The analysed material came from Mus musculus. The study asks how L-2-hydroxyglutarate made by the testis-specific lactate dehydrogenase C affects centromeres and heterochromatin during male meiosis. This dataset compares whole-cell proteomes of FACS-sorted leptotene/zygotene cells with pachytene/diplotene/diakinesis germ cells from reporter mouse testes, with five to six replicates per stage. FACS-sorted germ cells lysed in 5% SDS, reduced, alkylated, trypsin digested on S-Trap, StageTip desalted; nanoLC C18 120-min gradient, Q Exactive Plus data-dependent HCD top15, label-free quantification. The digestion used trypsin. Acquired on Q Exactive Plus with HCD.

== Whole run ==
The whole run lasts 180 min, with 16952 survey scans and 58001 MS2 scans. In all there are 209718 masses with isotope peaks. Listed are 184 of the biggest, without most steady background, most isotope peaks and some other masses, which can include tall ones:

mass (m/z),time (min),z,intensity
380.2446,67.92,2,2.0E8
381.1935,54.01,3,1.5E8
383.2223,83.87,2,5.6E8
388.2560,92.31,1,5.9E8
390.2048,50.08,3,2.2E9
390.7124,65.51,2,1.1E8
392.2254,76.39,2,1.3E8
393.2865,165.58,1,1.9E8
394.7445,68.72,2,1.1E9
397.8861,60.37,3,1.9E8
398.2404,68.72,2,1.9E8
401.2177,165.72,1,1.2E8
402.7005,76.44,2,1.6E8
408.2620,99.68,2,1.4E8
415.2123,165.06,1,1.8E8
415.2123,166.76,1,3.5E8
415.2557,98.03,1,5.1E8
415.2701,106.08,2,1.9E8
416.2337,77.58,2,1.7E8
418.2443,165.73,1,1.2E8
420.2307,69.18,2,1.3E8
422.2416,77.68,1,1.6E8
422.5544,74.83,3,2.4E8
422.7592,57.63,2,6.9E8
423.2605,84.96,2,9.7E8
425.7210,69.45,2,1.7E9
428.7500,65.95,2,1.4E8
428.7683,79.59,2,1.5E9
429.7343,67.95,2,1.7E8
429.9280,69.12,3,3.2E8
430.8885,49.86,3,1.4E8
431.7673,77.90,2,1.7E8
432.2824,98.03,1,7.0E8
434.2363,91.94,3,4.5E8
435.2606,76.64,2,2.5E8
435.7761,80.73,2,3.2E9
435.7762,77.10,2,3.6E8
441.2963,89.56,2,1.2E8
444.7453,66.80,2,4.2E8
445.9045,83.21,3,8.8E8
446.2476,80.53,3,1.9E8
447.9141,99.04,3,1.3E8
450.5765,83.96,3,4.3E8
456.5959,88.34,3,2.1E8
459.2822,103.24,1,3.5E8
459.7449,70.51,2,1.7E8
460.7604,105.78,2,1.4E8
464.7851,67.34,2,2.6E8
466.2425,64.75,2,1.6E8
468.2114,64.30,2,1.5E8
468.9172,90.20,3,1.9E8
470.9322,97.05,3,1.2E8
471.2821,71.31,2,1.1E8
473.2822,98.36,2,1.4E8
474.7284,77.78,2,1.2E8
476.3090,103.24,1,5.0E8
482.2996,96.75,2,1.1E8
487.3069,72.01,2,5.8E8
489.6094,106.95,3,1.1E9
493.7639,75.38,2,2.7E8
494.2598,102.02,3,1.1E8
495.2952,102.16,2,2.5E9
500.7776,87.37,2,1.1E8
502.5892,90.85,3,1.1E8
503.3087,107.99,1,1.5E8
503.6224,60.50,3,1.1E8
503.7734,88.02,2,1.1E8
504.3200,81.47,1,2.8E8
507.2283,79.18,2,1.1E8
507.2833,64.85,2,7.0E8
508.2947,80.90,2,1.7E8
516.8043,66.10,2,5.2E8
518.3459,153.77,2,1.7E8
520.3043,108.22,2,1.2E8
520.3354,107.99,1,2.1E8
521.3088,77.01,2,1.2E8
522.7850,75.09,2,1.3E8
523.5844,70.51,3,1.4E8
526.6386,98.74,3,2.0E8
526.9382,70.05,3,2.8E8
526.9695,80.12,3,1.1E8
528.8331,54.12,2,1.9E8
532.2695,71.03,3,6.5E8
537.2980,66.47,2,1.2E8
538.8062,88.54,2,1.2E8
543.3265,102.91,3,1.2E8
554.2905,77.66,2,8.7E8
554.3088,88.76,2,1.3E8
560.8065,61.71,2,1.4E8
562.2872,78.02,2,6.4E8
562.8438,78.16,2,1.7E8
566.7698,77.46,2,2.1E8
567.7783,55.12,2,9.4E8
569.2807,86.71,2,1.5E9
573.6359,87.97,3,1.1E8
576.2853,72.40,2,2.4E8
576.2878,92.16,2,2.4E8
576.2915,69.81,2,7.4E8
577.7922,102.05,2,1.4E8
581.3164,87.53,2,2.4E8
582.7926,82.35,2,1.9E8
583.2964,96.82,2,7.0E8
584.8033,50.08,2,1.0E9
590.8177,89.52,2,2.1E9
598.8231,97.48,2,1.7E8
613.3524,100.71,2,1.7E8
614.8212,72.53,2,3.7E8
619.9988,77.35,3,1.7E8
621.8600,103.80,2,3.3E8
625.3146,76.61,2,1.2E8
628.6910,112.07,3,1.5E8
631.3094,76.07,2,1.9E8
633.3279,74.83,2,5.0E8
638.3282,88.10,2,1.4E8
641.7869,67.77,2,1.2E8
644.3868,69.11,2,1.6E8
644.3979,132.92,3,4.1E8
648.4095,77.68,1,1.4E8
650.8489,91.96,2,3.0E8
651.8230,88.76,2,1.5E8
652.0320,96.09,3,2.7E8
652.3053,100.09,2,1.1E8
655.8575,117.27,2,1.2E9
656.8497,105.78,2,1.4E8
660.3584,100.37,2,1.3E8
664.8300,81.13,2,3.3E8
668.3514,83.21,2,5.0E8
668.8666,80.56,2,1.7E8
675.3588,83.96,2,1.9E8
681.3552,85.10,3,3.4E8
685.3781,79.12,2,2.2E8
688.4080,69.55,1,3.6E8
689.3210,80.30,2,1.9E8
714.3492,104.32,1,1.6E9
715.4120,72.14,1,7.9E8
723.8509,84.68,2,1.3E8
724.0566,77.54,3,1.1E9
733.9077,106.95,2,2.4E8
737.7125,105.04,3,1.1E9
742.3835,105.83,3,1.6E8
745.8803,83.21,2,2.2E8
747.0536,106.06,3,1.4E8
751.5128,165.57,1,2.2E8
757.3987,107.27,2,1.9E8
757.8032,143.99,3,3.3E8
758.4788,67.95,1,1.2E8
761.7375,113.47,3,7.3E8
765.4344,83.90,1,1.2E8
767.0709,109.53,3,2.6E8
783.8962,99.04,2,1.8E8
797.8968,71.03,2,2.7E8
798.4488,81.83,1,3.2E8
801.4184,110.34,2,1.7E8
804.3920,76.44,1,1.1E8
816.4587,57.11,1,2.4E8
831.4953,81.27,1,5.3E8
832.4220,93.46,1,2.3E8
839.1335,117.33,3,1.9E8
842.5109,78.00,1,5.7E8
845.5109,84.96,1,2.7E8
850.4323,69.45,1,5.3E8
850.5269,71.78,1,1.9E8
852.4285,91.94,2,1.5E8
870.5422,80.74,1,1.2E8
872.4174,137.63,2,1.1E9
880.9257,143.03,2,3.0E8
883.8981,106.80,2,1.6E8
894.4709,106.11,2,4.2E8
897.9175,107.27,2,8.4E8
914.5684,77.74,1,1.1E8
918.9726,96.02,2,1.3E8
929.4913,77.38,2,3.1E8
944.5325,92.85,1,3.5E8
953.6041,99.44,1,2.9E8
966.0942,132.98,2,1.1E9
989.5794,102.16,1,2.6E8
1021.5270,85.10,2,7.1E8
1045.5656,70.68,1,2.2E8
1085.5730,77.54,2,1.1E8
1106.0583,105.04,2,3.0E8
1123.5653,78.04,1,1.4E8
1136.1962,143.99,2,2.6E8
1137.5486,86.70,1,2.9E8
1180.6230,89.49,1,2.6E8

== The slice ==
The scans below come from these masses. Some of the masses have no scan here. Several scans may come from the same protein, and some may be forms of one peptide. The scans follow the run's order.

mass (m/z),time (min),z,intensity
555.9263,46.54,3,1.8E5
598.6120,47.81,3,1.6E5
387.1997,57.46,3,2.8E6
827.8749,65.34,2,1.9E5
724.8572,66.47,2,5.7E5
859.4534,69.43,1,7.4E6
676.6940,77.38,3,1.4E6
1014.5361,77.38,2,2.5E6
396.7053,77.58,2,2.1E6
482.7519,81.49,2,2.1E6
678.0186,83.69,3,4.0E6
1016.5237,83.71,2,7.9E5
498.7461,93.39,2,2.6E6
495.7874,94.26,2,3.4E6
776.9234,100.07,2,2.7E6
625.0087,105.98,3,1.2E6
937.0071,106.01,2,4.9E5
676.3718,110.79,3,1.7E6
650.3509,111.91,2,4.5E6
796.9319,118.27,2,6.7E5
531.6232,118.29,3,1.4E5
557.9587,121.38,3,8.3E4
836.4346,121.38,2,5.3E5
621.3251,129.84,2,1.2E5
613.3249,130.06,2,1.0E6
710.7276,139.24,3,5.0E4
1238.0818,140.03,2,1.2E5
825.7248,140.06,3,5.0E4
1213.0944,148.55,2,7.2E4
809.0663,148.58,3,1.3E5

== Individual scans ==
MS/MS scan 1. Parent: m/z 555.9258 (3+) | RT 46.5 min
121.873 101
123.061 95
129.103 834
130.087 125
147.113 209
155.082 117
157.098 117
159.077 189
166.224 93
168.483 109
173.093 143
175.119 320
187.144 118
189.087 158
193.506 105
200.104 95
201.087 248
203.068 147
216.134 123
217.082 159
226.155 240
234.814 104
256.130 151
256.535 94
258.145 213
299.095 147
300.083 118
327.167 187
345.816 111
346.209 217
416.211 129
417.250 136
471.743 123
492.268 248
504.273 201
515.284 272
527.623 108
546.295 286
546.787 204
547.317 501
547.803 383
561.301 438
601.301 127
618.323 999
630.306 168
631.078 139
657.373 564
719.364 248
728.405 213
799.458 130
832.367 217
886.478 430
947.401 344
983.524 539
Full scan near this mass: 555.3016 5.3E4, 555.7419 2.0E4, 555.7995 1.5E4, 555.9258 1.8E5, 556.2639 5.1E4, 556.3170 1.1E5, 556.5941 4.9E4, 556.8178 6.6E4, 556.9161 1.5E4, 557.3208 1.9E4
Proposed peptide: KSAEVDSDDTGGSAAQK
ID confidence: confident, 99%
Close rivals: nothing close
Protein: Kinesin-1 heavy chain (Kif5b, Q61768)
Matched peaks:
129.103 → y1-H2O
130.087 → y1-NH3
147.113 → y1
216.134 → b2
258.145 → b5++
346.209 → y3
416.211 → b4
417.250 → y4
504.273 → y5
515.284 → b5
561.301 → y6
601.301 → y7-NH3
618.323 → y7
630.306 → b6
719.364 → y8
832.367 → b8
947.401 → b9

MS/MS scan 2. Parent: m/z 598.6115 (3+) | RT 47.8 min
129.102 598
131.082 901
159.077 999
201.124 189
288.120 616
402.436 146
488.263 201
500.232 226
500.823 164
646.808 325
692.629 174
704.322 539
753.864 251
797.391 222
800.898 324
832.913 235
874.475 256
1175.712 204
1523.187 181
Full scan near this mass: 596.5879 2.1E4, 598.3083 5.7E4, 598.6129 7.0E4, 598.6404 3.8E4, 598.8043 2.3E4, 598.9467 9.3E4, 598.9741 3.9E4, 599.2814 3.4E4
Proposed peptide: SAEVDSDDTGGSAAQKQK
ID confidence: probable, 90%
Close rivals: nothing close
Protein: Kinesin-1 heavy chain (Kif5b, Q61768)
Matched peaks:
129.102 → y1-H2O
131.082 → a2
159.077 → b2
288.120 → b3
488.263 → y10++
646.808 → y13++
704.322 → y14++
874.475 → y9

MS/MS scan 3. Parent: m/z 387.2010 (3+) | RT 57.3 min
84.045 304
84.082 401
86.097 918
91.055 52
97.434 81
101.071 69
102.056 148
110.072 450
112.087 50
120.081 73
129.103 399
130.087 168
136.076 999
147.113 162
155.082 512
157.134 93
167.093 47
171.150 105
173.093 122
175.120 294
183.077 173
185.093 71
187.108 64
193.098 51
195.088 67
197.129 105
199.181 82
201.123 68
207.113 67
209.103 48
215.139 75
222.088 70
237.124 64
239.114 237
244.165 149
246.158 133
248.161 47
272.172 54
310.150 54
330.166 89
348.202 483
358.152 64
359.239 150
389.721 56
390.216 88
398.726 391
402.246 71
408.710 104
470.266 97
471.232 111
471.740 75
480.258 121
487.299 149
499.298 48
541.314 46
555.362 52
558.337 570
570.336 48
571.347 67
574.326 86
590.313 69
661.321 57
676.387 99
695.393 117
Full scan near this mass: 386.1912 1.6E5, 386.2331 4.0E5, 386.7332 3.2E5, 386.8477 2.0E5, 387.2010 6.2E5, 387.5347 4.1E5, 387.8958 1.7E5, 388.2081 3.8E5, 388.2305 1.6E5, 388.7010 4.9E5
Proposed peptide: EAYTHAQIAR
ID confidence: confident, 99%
Close rivals: nothing close
Protein: Serine/threonine-protein kinase ATR (Atr, Q9JKK8)
Matched peaks:
84.045 → immonium E-H2O
86.097 → immonium L/I
101.071 → immonium Q
102.056 → a1
110.072 → immonium H
112.087 → immonium R-NH3
136.076 → immonium Y
173.093 → a2
175.120 → y1
183.077 → b2-H2O
209.103 → int HA
239.114 → int TH
246.158 → y2
310.150 → int THA
348.202 → y6++
359.239 → y3
389.721 → y7-H2O++
390.216 → y7-NH3++
398.726 → y7++
471.740 → y8-NH3++
480.258 → y8++
487.299 → y4
541.314 → y5-NH3
558.337 → y5
695.393 → y6

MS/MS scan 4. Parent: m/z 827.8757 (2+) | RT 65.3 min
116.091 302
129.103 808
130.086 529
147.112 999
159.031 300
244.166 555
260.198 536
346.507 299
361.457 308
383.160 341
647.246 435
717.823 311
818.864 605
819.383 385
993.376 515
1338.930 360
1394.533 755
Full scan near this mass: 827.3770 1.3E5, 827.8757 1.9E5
Proposed peptide: DRANYEEDENGTIK with an M+1 precursor
ID confidence: probable, 90%
Close rivals: nothing close
Protein: M-phase phosphoprotein 6 (Mphosph6, Q9D1Q1)
Matched peaks:
130.086 → y1-NH3
147.112 → y1
260.198 → y2
647.246 → b11++
818.864 → parent-NH3++
993.376 → b8
1394.533 → b12

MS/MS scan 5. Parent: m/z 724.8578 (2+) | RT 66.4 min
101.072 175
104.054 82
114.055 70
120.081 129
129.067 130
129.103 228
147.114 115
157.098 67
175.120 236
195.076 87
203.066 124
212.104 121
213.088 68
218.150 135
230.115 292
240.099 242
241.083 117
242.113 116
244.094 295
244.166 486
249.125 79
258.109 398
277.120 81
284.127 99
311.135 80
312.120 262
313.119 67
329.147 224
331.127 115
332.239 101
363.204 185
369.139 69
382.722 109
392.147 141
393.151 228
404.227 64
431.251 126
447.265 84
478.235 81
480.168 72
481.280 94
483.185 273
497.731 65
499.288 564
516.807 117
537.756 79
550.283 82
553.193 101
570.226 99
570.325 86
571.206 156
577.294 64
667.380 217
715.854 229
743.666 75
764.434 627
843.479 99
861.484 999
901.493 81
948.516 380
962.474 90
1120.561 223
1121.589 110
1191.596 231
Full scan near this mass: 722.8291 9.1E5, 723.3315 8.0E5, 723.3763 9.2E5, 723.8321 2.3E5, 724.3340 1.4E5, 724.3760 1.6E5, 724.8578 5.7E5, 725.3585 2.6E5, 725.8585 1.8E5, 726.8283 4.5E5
Proposed peptide: QEAGDSPPPAPGTPK
ID confidence: confident, 99%
Close rivals: nothing close
Protein: Transcription initiation factor TFIID subunit 6 (Taf6, Q62311)
Matched peaks:
101.072 → a1
129.067 → int AG
129.103 → y1-H2O
147.114 → y1
203.066 → int DS
230.115 → a2
240.099 → b2-H2O
241.083 → b2-NH3
244.094 → int AGD
244.166 → y2
258.109 → b2
311.135 → b3-H2O
312.120 → b3-NH3
329.147 → b3
331.127 → int AGDS
363.204 → int PPPA
369.139 → b4-NH3
382.722 → y8++
431.251 → y9++
481.280 → y5-H2O
483.185 → b5-H2O
499.288 → y5
570.325 → y6
571.206 → b6-NH3
667.380 → y7
715.854 → parent-H2O++
764.434 → y8
843.479 → y9-H2O
861.484 → y9
948.516 → y10
1120.561 → y12
1191.596 → y13

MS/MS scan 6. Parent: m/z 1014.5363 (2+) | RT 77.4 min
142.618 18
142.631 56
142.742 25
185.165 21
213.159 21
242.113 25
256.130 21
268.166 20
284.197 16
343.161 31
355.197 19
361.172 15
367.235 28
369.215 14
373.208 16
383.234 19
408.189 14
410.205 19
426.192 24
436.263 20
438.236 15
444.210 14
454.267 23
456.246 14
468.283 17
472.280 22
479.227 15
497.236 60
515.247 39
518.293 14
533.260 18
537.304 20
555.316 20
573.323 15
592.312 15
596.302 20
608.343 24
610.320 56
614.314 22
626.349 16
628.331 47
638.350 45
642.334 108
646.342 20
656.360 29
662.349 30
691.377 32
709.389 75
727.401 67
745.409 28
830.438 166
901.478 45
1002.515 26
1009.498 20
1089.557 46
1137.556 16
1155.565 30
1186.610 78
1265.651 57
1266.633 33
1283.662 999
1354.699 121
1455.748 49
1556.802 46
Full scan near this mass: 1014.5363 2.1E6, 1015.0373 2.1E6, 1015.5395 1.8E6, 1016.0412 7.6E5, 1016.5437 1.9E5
Proposed peptide: LVSTATTAPPSTAPAGSGSVQK
ID confidence: confident, 99%
Close rivals: nothing close
Protein: Transcription initiation factor TFIID subunit 6 (Taf6, Q62311)
Matched peaks:
185.165 → a2
213.159 → b2
361.172 → int STAT
383.234 → b4-H2O
454.267 → b5-H2O
472.280 → b5
518.293 → y5
555.316 → b6-H2O
573.323 → b6
642.334 → y14++
656.360 → b7-H2O
662.349 → y7
727.401 → b8-H2O
745.409 → b8
830.438 → y9
901.478 → y10
1002.515 → y11
1089.557 → y12
1186.610 → y13
1265.651 → y14-H2O
1266.633 → y14-NH3
1283.662 → y14
1354.699 → y15
1455.748 → y16
1556.802 → y17

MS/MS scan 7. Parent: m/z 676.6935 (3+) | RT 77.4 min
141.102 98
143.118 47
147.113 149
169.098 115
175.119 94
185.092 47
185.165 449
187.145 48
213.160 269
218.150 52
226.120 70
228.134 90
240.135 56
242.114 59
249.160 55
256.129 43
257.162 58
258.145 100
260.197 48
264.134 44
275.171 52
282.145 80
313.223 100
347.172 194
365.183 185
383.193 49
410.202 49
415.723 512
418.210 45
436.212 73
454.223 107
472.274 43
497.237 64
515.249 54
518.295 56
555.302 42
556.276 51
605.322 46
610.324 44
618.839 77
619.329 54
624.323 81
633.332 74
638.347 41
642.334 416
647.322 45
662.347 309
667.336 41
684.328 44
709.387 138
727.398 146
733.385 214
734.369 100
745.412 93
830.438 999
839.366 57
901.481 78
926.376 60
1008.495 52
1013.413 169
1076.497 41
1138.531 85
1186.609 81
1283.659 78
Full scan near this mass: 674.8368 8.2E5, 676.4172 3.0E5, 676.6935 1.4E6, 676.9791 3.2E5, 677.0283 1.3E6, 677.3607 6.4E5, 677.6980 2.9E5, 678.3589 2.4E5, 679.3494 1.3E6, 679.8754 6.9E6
Same neutral mass as scan 6, at another charge and at about the same time. Recurring here: scan 6's b8, y5, y7, y9, y10, y13, y14 and y14++.
Proposed peptide: LVSTATTAPPSTAPAGSGSVQK
ID confidence: confident, 99%
Close rivals: nothing close
Protein: Transcription initiation factor TFIID subunit 6 (Taf6, Q62311)
Matched peaks:
141.102 → int AP-CO
147.113 → y1
169.098 → int AP
185.092 → int PS
185.165 → a2
213.160 → b2
226.120 → int PAG
228.134 → int VQ
240.135 → int APA
257.162 → y2-H2O
258.145 → y2-NH3
264.134 → int PPS-H2O
275.171 → y2
282.145 → int PPS
383.193 → int PPST
415.723 → y9++
472.274 → b5
518.295 → y5
605.322 → y6
633.332 → y14-H2O++
642.334 → y14++
662.347 → y7
727.398 → b8-H2O
733.385 → y8
745.412 → b8
830.438 → y9
901.481 → y10
1186.609 → y13
1283.659 → y14

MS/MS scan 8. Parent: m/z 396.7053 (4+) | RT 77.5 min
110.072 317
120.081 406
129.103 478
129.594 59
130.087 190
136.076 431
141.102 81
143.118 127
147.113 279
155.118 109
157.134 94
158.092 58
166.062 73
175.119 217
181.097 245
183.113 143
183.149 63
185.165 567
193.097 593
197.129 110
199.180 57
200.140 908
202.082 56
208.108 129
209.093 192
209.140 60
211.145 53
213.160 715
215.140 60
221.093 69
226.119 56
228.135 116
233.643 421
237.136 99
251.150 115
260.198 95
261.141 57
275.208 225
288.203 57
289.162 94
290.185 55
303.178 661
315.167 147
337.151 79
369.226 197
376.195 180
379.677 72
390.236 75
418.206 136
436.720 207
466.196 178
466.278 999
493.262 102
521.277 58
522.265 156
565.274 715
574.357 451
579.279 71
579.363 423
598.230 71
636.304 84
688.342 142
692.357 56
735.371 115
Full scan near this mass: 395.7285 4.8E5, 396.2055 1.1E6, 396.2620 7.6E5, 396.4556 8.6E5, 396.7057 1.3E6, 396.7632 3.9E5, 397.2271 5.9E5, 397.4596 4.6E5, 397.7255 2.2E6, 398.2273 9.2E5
Proposed peptide: QPEEIIHVDMDKK with an M+2 precursor
ID confidence: confident, 99%
Close rivals: nothing close
Protein: Serine/threonine-protein kinase ATR (Atr, Q9JKK8)
Matched peaks:
110.072 → immonium H
129.103 → y1-H2O
129.594 → y2-NH3++
130.087 → y1-NH3
147.113 → y1
208.108 → b2-H2O
209.093 → b2-NH3
226.119 → b2
261.141 → y4++
275.208 → y2
337.151 → b3-H2O
390.236 → y3
436.720 → y7++
466.196 → b4-H2O
493.262 → y8++
521.277 → y4
522.265 → b9-H2O++
579.279 → b5-H2O
636.304 → y5
692.357 → b6-H2O
735.371 → y6

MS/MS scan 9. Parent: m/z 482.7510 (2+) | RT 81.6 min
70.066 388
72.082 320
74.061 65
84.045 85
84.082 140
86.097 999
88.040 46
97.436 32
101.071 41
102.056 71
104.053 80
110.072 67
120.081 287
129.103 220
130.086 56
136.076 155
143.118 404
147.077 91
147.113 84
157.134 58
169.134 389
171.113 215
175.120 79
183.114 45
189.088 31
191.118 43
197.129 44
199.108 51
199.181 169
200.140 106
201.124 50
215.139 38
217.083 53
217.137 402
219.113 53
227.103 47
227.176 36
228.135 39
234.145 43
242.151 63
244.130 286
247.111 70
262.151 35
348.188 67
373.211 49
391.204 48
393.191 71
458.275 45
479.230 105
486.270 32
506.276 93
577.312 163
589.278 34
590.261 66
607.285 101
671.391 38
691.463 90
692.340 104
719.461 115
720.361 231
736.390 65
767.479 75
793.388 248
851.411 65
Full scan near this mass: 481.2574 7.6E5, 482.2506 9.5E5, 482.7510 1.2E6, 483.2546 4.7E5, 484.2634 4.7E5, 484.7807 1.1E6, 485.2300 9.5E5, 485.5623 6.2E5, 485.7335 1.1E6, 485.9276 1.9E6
Proposed peptide: LMLQMNSK
ID confidence: probable, 90%
Close rivals: nothing close
Protein: M-phase phosphoprotein 6 (Mphosph6, Q9D1Q1)
Matched peaks:
84.045 → immonium Q-NH3
84.082 → immonium K-NH3
86.097 → immonium L/I
101.071 → immonium Q
104.053 → immonium M
129.103 → y1-H2O
130.086 → y1-NH3
147.113 → y1
217.137 → a2
234.145 → y2
348.188 → y3
479.230 → y4
486.270 → b4
589.278 → y5-H2O
590.261 → y5-NH3
607.285 → y5
851.411 → y7

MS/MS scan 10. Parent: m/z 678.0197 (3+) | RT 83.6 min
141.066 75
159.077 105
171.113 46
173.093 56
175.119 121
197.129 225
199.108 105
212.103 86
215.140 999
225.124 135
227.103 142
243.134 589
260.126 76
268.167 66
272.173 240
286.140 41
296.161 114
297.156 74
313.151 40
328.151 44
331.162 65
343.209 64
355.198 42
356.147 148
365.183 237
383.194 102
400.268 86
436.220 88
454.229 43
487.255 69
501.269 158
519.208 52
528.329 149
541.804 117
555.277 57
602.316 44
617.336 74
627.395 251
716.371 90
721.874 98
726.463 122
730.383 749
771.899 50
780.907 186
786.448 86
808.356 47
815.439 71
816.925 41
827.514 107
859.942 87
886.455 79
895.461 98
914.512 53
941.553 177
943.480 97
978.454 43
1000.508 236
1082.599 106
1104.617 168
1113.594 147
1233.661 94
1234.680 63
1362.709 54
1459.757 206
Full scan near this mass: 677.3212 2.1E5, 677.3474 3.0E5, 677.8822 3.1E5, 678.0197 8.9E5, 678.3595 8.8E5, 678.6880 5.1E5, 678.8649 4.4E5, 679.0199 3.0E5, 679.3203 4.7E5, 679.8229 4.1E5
Proposed peptide: ELASATPEEYNTVVQKPR
ID confidence: confident, 99%
Close rivals: nothing close
Protein: a variant or close relative of Serine/threonine-protein kinase ATR (Atr, Q9JKK8)
Matched peaks:
171.113 → int TP-CO
173.093 → int AT
175.119 → y1
199.108 → int TP
215.140 → a2
225.124 → b2-H2O
227.103 → int PE
243.134 → b2
260.126 → int SAT
272.173 → y2
296.161 → b3-H2O
328.151 → int TPE
331.162 → int ASAT
356.147 → int PEE
383.194 → b4-H2O
400.268 → y3
454.229 → b5-H2O
519.208 → int PEEY
528.329 → y4
555.277 → b6-H2O
617.336 → y10++
627.395 → y5
721.874 → y12-NH3++
726.463 → y6
730.383 → y12++
771.899 → y13-H2O++
780.907 → y13++
827.514 → y7
859.942 → y15++
886.455 → y16-H2O++
895.461 → y16++
941.553 → y8
1104.617 → y9
1233.661 → y10
1362.709 → y11
1459.757 → y12
Likely also present: SALPAQSAATLPAR, charge 2, m/z 677.38; its peaks: b2 159.077, y3 343.209, y8 786.448, y9 914.512, y11 1082.599

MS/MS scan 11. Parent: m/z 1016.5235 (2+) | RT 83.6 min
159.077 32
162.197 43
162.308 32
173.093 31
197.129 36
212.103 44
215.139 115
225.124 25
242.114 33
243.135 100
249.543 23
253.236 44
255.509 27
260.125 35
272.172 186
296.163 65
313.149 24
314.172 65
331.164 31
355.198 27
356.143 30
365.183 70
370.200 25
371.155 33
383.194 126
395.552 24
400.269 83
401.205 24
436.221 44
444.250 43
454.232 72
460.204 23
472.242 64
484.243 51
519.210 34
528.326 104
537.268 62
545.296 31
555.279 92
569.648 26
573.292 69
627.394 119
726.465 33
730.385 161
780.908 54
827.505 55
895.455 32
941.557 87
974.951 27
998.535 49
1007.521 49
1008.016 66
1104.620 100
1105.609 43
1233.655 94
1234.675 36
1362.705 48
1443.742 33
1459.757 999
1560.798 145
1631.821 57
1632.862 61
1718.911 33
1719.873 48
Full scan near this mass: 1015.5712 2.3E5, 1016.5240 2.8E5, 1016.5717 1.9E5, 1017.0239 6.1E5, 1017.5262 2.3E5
The same neutral mass as scan 10, in a different charge state and at about the same time. Shared peaks include scan 10's y8, y9, y10, y11, y12, y12++, y13++ and y16++.
Proposed peptide: ELASATPEEYNTVVQKPR
ID confidence: confident, 99%
Close rivals: nothing close
Protein: a variant or close relative of Serine/threonine-protein kinase ATR (Atr, Q9JKK8)
Matched peaks:
159.077 → int AS
173.093 → int AT
215.139 → a2
225.124 → b2-H2O
242.114 → int SAT-H2O
243.135 → b2
260.125 → int SAT
272.172 → y2
296.163 → b3-H2O
314.172 → b3
331.164 → int ASAT
383.194 → b4-H2O
400.269 → y3
401.205 → b4
444.250 → a5
454.232 → b5-H2O
472.242 → b5
519.210 → int PEEY
528.326 → y4
545.296 → a6
555.279 → b6-H2O
573.292 → b6
627.394 → y5
726.465 → y6
730.385 → y12++
780.908 → y13++
827.505 → y7
895.455 → y16++
941.557 → y8
1007.521 → parent-H2O++
1008.016 → parent-NH3++
1104.620 → y9
1233.655 → y10
1362.705 → y11
1459.757 → y12
1560.798 → y13

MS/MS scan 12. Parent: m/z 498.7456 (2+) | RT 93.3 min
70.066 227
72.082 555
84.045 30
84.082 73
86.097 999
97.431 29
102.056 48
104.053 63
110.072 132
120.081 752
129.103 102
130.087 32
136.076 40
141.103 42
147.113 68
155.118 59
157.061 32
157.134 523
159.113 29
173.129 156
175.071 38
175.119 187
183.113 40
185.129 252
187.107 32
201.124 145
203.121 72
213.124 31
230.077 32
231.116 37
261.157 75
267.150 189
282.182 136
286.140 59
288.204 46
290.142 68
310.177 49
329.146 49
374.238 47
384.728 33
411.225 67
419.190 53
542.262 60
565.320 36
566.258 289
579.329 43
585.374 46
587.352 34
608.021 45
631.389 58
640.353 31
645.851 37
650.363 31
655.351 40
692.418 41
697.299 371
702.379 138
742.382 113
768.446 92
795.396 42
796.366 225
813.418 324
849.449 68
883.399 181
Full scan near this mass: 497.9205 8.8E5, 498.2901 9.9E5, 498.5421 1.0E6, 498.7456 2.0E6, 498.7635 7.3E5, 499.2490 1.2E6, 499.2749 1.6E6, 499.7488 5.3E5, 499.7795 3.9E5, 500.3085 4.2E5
Proposed peptide: LSVMFEDR
ID confidence: confident, 99%
Close rivals: nothing close
Protein: Serine/threonine-protein kinase ATR (Atr, Q9JKK8)
Matched peaks:
72.082 → immonium V
84.045 → immonium E-H2O
86.097 → immonium L/I
102.056 → immonium E
104.053 → immonium M
120.081 → immonium F
159.113 → int SV-CO
173.129 → a2
175.119 → y1
183.113 → b2-H2O
187.107 → int SV
201.124 → b2
203.121 → int VM-CO
231.116 → int VM
282.182 → b3-H2O
419.190 → y3
566.258 → y4
697.299 → y5
796.366 → y6
883.399 → y7

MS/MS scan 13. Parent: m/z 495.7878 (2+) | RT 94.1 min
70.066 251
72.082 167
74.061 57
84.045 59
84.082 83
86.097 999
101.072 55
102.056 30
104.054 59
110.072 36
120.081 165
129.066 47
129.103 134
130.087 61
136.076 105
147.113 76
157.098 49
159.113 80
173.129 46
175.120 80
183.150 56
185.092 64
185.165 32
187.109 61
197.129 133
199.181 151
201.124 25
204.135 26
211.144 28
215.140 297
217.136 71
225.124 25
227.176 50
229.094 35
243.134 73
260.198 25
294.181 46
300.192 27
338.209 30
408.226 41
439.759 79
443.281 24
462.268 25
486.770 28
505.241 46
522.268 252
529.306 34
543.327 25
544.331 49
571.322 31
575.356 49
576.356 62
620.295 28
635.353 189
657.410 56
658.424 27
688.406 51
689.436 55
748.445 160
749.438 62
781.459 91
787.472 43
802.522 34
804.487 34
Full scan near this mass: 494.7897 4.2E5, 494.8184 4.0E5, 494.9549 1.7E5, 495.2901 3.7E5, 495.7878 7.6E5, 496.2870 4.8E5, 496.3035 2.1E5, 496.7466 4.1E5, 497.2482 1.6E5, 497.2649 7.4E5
Proposed peptide: EILINNFK
ID confidence: confident, 99%
Close rivals: nothing close
Protein: Serine/threonine-protein kinase ATR (Atr, Q9JKK8)
Matched peaks:
84.045 → immonium E-H2O
84.082 → immonium K-NH3
86.097 → immonium L/I
102.056 → a1
120.081 → immonium F
129.103 → y1-H2O
130.087 → y1-NH3
147.113 → y1
199.181 → int IL-CO
215.140 → a2
225.124 → b2-H2O
227.176 → int IL
229.094 → int NN
243.134 → b2
294.181 → y2
338.209 → b3-H2O
408.226 → y3
505.241 → y4-NH3
522.268 → y4
635.353 → y5

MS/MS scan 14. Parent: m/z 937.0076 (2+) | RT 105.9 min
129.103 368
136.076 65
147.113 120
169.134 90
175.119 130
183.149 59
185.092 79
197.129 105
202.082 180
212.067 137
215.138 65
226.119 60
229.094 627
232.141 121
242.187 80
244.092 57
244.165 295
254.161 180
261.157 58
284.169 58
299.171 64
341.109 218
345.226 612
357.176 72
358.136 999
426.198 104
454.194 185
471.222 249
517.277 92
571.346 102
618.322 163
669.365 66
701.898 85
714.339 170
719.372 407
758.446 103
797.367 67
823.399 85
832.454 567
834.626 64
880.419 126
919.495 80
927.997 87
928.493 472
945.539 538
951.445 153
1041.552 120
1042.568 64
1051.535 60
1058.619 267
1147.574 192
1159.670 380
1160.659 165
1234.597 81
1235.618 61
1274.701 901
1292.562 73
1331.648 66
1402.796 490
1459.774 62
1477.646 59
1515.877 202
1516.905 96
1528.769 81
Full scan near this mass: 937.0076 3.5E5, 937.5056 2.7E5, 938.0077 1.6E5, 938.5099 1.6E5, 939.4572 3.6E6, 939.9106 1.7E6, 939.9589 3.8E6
Proposed peptide: NNELKDTLILTTGDIGR
ID confidence: confident, 99%
Close rivals: nothing close
Protein: Serine/threonine-protein kinase ATR (Atr, Q9JKK8)
Matched peaks:
175.119 → y1
197.129 → int TL-H2O
212.067 → b2-NH3
215.138 → int TL
229.094 → b2
232.141 → y2
242.187 → int LK
244.092 → int NE
341.109 → b3-NH3
345.226 → y3
357.176 → int NEL
358.136 → b3
454.194 → b4-NH3
471.222 → b4
517.277 → y5
618.322 → y6
701.898 → y13++
714.339 → b6
719.372 → y7
758.446 → y14++
832.454 → y8
927.997 → parent-H2O++
928.493 → parent-NH3++
945.539 → y9
1041.552 → b9
1058.619 → y10
1159.670 → y11
1274.701 → y12
1402.796 → y13
1515.877 → y14
1528.769 → b14

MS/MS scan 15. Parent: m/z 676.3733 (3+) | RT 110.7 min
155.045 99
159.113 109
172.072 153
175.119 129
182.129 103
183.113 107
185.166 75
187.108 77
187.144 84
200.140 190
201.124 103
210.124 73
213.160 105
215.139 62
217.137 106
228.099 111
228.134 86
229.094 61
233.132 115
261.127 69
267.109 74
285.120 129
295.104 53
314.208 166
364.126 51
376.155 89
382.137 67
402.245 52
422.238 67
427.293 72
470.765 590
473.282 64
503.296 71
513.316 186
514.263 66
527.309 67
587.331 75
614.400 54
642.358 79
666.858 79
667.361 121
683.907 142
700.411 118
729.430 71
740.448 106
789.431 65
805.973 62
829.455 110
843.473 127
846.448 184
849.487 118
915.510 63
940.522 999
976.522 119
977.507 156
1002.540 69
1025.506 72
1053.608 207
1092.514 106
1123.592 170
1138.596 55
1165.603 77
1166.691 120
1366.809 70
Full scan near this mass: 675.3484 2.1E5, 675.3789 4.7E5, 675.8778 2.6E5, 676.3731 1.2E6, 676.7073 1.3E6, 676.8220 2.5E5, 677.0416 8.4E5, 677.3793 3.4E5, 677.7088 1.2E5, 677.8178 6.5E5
Proposed peptide: GNGTSMISLIIPPKDQISR
ID confidence: confident, 99%
Close rivals: nothing close
Protein: Eukaryotic peptide chain release factor subunit 1 (Etf1, Q8BWY3)
Matched peaks:
155.045 → b2-NH3
172.072 → b2
175.119 → y1
183.113 → int IS-H2O
201.124 → int IS
229.094 → b3
314.208 → int ISL
422.238 → y7++
427.293 → int ISLI
470.765 → y8++
503.296 → y4
527.309 → y9++
683.907 → y12++
740.448 → y13++
805.973 → y14++
843.473 → y7
849.487 → y15++
940.522 → y8
1053.608 → y9
1166.691 → y10
1366.809 → y12

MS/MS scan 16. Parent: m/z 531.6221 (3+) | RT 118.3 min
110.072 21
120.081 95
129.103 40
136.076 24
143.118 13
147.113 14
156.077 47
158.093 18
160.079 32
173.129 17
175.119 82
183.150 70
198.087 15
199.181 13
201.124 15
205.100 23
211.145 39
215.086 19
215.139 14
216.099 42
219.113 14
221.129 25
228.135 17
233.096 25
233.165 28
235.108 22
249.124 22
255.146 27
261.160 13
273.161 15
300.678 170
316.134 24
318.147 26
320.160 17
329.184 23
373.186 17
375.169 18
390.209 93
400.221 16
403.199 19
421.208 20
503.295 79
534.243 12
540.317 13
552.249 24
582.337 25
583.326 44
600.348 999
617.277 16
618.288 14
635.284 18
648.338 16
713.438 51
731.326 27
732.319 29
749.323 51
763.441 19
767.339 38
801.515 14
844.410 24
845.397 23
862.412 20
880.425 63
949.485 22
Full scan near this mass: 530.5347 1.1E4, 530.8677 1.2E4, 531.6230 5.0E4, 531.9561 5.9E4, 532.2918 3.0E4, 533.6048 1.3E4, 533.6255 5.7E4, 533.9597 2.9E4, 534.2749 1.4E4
Proposed peptide: MTTFATNLLPLSQR
ID confidence: confident, 99%
Close rivals: nothing close
Protein: Serine/threonine-protein kinase ATR (Atr, Q9JKK8)
Matched peaks:
120.081 → immonium F
158.093 → y1-NH3
173.129 → int LS-CO
175.119 → y1
183.150 → int LP-CO
198.087 → int TN-H2O
201.124 → int LS
205.100 → a2
211.145 → int LP
215.086 → b2-H2O
216.099 → int TN
219.113 → int FA
221.129 → int TF-CO
228.135 → int NL
233.096 → b2
249.124 → int TF
300.678 → y5++
316.134 → b3-H2O
320.160 → int TFA
329.184 → int TNL
373.186 → y3-NH3
390.209 → y3
400.221 → int ATNL
421.208 → int TTFA
503.295 → y4
534.243 → b5-H2O
552.249 → b5
582.337 → y5-H2O
583.326 → y5-NH3
600.348 → y5
635.284 → b6-H2O
713.438 → y6
749.323 → b7-H2O
767.339 → b7
862.412 → b8-H2O
880.425 → b8

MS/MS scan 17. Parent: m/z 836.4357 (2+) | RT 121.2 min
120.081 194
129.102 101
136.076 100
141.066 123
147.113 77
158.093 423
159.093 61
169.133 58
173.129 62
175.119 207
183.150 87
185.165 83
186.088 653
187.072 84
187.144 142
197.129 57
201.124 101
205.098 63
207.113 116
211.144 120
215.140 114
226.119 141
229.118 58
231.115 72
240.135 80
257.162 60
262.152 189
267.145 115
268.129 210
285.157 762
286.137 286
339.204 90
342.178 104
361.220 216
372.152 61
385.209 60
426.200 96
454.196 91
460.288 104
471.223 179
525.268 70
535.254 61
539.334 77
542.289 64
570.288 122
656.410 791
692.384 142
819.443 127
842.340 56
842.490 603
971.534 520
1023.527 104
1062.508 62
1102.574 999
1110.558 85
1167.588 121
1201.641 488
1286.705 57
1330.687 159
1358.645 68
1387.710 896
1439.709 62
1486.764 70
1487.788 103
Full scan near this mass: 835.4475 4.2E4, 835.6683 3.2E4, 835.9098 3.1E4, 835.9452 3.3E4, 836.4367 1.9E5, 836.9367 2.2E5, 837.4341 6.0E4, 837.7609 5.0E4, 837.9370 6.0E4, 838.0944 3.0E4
Proposed peptide: NAVGEVMEWPVVVSR
ID confidence: confident, 99%
Close rivals: nothing close
Protein: Serine/threonine-protein kinase ATR (Atr, Q9JKK8)
Matched peaks:
158.093 → a2
159.093 → immonium W
169.133 → int PV-CO
175.119 → y1
186.088 → b2
187.072 → int GE
197.129 → int PV
201.124 → int EV-CO
229.118 → int EV
231.115 → int VM
257.162 → a3
262.152 → y2
267.145 → b3-H2O
268.129 → b3-NH3
285.157 → b3
342.178 → b4
361.220 → y3
385.209 → int VGEV
454.196 → b5-NH3
460.288 → y4
471.223 → b5
570.288 → b6
656.410 → y6
842.490 → y7
971.534 → y8
1102.574 → y9
1201.641 → y10
1330.687 → y11
1387.710 → y12
1486.764 → y13

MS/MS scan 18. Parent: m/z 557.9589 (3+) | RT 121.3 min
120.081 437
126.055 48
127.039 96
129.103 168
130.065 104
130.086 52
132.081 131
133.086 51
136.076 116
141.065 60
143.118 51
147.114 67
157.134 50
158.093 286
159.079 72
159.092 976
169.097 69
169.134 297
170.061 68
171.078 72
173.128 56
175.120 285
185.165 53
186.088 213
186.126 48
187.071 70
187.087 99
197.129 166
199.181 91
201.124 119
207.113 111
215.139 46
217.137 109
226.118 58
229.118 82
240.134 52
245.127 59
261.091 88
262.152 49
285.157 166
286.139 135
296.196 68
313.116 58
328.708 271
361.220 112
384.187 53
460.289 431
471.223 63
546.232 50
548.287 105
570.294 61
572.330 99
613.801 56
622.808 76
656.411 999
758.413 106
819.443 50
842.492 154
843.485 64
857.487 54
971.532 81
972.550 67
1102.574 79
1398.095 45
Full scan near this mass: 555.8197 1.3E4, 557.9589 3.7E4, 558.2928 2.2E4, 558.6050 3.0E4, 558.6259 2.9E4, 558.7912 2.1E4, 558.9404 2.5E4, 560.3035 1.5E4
Same neutral mass as scan 17, in a different charge state and at about the same time. Recurring here: scan 17's y1, y2, y3, y4, y6, y7, y8 and y9.
Proposed peptide: NAVGEVMEWPVVVSR
ID confidence: confident, 99%
Close rivals: nothing close
Protein: Serine/threonine-protein kinase ATR (Atr, Q9JKK8)
Matched peaks:
158.093 → a2
159.079 → int GE-CO
159.092 → immonium W
169.134 → int PV-CO
175.120 → y1
186.088 → b2
187.071 → int GE
197.129 → int PV
201.124 → int EV-CO
229.118 → int EV
245.127 → y2-NH3
261.091 → int ME
262.152 → y2
285.157 → b3
286.139 → int VGE
296.196 → int PVV
328.708 → y6++
361.220 → y3
460.289 → y4
471.223 → b5
570.294 → b6
656.411 → y6
842.492 → y7
971.532 → y8
1102.574 → y9

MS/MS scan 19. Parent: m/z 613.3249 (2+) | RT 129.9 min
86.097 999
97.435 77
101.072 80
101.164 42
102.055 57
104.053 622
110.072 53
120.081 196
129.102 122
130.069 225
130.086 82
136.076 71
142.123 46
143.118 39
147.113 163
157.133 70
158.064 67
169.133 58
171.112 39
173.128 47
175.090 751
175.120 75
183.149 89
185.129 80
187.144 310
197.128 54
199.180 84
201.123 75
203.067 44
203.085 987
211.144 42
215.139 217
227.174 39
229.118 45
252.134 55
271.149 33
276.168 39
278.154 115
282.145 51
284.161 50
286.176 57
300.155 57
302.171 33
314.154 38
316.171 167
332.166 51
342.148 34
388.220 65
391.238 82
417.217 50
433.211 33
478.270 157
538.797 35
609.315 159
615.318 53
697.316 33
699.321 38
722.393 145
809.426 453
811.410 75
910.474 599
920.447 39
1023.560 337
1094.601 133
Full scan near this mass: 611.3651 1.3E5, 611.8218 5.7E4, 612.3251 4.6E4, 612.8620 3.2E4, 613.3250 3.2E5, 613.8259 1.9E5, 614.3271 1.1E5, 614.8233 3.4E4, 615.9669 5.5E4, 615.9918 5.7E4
Proposed peptide: MALTSLMSLMK
ID confidence: confident, 99%
Close rivals: nothing close
Protein: Serine/threonine-protein kinase ATR (Atr, Q9JKK8)
Matched peaks:
86.097 → immonium L/I
104.053 → immonium M
129.102 → y1-H2O
130.086 → y1-NH3
147.113 → y1
157.133 → int AL-CO
173.128 → int SL-CO
175.090 → a2
185.129 → int AL
187.144 → int LT-CO
197.128 → int LT-H2O
201.123 → int SL
203.085 → b2
215.139 → int LT
278.154 → y2
284.161 → int LTS-H2O
286.176 → int ALT
302.171 → int LTS
314.154 → int SLM-H2O
316.171 → b3
332.166 → int SLM
391.238 → y3
417.217 → b4
433.211 → int TSLM
478.270 → y4
538.797 → y10-H2O++
609.315 → y5
722.393 → y6
809.426 → y7
910.474 → y8
1023.560 → y9
1094.601 → y10

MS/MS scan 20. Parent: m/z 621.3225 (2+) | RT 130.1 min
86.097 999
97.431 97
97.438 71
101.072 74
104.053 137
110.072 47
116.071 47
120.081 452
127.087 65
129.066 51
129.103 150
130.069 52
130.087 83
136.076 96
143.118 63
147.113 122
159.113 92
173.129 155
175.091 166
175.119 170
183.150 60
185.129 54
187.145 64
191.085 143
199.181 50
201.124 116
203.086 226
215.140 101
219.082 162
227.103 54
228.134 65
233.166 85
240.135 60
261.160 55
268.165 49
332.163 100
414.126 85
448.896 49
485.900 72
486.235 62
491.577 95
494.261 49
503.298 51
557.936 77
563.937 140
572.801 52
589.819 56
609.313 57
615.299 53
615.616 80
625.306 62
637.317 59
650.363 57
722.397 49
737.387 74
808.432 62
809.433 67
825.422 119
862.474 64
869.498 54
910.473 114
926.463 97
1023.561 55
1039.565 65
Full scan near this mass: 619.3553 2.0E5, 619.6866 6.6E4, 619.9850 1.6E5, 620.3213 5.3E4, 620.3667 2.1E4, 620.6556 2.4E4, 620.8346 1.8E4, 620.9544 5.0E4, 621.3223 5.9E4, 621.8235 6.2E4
Compared with scan 19, this peptide measures about 16.00 Da heavier. The peaks in common include scan 19's y1, y5, y6, y7, y8 and y9. Shifted by that mass: that scan's b2 to 219.082, b3 to 332.163.
Proposed peptide: M[+15.9949]ALTSLMSLMK
ID confidence: probable, 90%
Close rivals: MALTSLMSLM[+15.9949]K, unlikely, 10%
Localization is not certain.
Protein: Serine/threonine-protein kinase ATR (Atr, Q9JKK8)
Matched peaks under the best match:
86.097 → immonium L/I
104.053 → immonium M
129.103 → y1-H2O
130.087 → y1-NH3
147.113 → y1
191.085 → a2
219.082 → b2
268.165 → b3-CH4SO
332.163 → b3
609.313 → y5
722.397 → y6
809.433 → y7
910.473 → y8
1023.561 → y9

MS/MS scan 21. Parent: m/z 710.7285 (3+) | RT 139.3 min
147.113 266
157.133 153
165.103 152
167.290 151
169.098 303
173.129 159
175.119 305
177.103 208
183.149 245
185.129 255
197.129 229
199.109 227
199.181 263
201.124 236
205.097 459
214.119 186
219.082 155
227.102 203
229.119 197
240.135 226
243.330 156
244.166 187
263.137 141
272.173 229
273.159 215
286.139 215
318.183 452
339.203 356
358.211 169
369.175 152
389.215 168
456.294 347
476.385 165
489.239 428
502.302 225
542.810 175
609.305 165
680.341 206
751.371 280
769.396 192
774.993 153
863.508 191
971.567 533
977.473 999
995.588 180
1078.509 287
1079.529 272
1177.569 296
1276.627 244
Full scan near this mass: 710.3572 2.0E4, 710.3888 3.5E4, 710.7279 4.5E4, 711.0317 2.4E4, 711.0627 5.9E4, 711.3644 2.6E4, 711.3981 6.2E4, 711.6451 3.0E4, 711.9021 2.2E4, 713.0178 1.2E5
Proposed peptide: GFLLALPAAVVTPEAAAEAYR
ID confidence: confident, 99%
Close rivals: nothing close
Protein: Phosphatidylinositol 3-kinase regulatory subunit beta (Pik3r2, O08908)
Matched peaks:
175.119 → y1
177.103 → a2
205.097 → b2
214.119 → int AAA
240.135 → int PAA
318.183 → b3
339.203 → int PAAV
369.175 → int PEAA
489.239 → y9++
502.302 → b5
609.305 → y5
680.341 → y6
751.371 → y7
977.473 → y9
1078.509 → y10
1177.569 → y11

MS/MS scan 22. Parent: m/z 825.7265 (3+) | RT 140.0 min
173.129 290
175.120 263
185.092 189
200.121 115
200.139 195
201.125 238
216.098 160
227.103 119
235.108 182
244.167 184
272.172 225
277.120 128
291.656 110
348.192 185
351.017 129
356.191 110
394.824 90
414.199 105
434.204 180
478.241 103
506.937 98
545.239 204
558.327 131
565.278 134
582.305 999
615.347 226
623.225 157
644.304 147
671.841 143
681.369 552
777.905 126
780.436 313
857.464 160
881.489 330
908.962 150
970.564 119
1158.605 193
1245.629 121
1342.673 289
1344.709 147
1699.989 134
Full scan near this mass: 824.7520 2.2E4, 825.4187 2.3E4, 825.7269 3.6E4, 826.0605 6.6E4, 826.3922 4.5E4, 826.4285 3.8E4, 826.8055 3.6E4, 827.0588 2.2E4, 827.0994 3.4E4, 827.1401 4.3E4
Proposed peptide: EDGSFSFYSLPSGGYTVVPFYR
ID confidence: probable, 90%
Close rivals: nothing close
Protein: BOS complex subunit NOMO1 (Nomo1, Q6GQT9)
Matched peaks:
173.129 → int SL-CO
175.120 → y1
185.092 → int PS
201.125 → int SL
235.108 → int SF
291.656 → y4++
545.239 → int FSFY
565.278 → y4-NH3
582.305 → y4
623.225 → b6
671.841 → y12++
681.369 → y5
780.436 → y6
881.489 → y7
1158.605 → y10
1245.629 → y11
1342.673 → y12

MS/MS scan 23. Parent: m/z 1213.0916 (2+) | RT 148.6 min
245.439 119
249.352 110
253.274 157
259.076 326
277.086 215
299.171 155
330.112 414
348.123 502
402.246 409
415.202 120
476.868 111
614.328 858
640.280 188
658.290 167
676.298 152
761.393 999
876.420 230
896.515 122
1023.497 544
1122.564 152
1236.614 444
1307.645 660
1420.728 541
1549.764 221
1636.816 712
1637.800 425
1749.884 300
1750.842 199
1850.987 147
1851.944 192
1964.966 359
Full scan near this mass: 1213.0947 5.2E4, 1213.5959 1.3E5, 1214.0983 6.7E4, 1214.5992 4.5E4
Proposed peptide: EM[+15.9949]ALNTLSEIANVFDFPDLNR
ID confidence: confident, 99%
Close rivals: nothing close
Protein: Serine/threonine-protein kinase ATR (Atr, Q9JKK8)
Matched peaks:
259.076 → b2-H2O
277.086 → b2
299.171 → int ALN
330.112 → b3-H2O
348.123 → b3
402.246 → y3
614.328 → y5
658.290 → b6-H2O
676.298 → b6
761.393 → y6
876.420 → b8
1023.497 → y8
1122.564 → y9
1236.614 → y10
1307.645 → y11
1420.728 → y12
1549.764 → b14
1636.816 → y14
1749.884 → y15
1964.966 → y17

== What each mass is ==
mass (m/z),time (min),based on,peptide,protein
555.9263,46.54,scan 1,KSAEVDSDDTGGSAAQK,Kif5b
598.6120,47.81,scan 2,SAEVDSDDTGGSAAQKQK,Kif5b
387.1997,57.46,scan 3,EAYTHAQIAR,Atr
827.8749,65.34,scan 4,DRANYEEDENGTIK with an M+1 precursor,Mphosph6
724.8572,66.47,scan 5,QEAGDSPPPAPGTPK,Taf6
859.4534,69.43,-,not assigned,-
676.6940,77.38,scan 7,LVSTATTAPPSTAPAGSGSVQK,Taf6
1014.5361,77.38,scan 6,LVSTATTAPPSTAPAGSGSVQK,Taf6
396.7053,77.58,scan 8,QPEEIIHVDMDKK with an M+2 precursor,Atr
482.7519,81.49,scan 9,LMLQMNSK,Mphosph6
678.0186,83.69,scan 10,ELASATPEEYNTVVQKPR,a variant or close relative of Atr
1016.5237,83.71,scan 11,ELASATPEEYNTVVQKPR,a variant or close relative of Atr
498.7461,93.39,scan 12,LSVMFEDR,Atr
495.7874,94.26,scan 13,EILINNFK,Atr
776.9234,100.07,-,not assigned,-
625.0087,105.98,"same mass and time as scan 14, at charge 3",NNELKDTLILTTGDIGR,Atr
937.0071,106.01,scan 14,NNELKDTLILTTGDIGR,Atr
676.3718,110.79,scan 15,GNGTSMISLIIPPKDQISR,Etf1
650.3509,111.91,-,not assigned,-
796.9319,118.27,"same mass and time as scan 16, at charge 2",MTTFATNLLPLSQR,Atr
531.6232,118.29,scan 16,MTTFATNLLPLSQR,Atr
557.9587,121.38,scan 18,NAVGEVMEWPVVVSR,Atr
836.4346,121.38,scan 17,NAVGEVMEWPVVVSR,Atr
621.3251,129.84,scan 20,M[+15.9949]ALTSLMSLMK (site uncertain),Atr
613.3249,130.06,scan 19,MALTSLMSLMK,Atr
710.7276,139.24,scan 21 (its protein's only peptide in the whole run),GFLLALPAAVVTPEAAAEAYR,Pik3r2 (rests on one peptide)
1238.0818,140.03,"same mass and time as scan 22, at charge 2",EDGSFSFYSLPSGGYTVVPFYR,Nomo1
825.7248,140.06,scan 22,EDGSFSFYSLPSGGYTVVPFYR,Nomo1
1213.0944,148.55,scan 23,EM[+15.9949]ALNTLSEIANVFDFPDLNR,Atr
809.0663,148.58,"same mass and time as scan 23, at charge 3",EM[+15.9949]ALNTLSEIANVFDFPDLNR,Atr

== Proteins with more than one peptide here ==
- Scans 1 and 2: 2 peptides of Kinesin-1 heavy chain (Kif5b, Q61768). These scans cover residues 813-831 of its 963 residues.
- Scans 3, 8, 10, 11, 12, 13, 14, 16, 17, 18, 19, 20 and 23: 10 peptides of Serine/threonine-protein kinase ATR (Atr, Q9JKK8) or of its close relatives.
- Scans 4 and 9: 2 peptides of M-phase phosphoprotein 6 (Mphosph6, Q9D1Q1). These scans cover residues 87-94 and 135-148 of its 161 residues.
- Scans 5, 6 and 7: 2 peptides of Transcription initiation factor TFIID subunit 6 (Taf6, Q62311). These scans cover residues 584-605 and 648-662 of its 678 residues.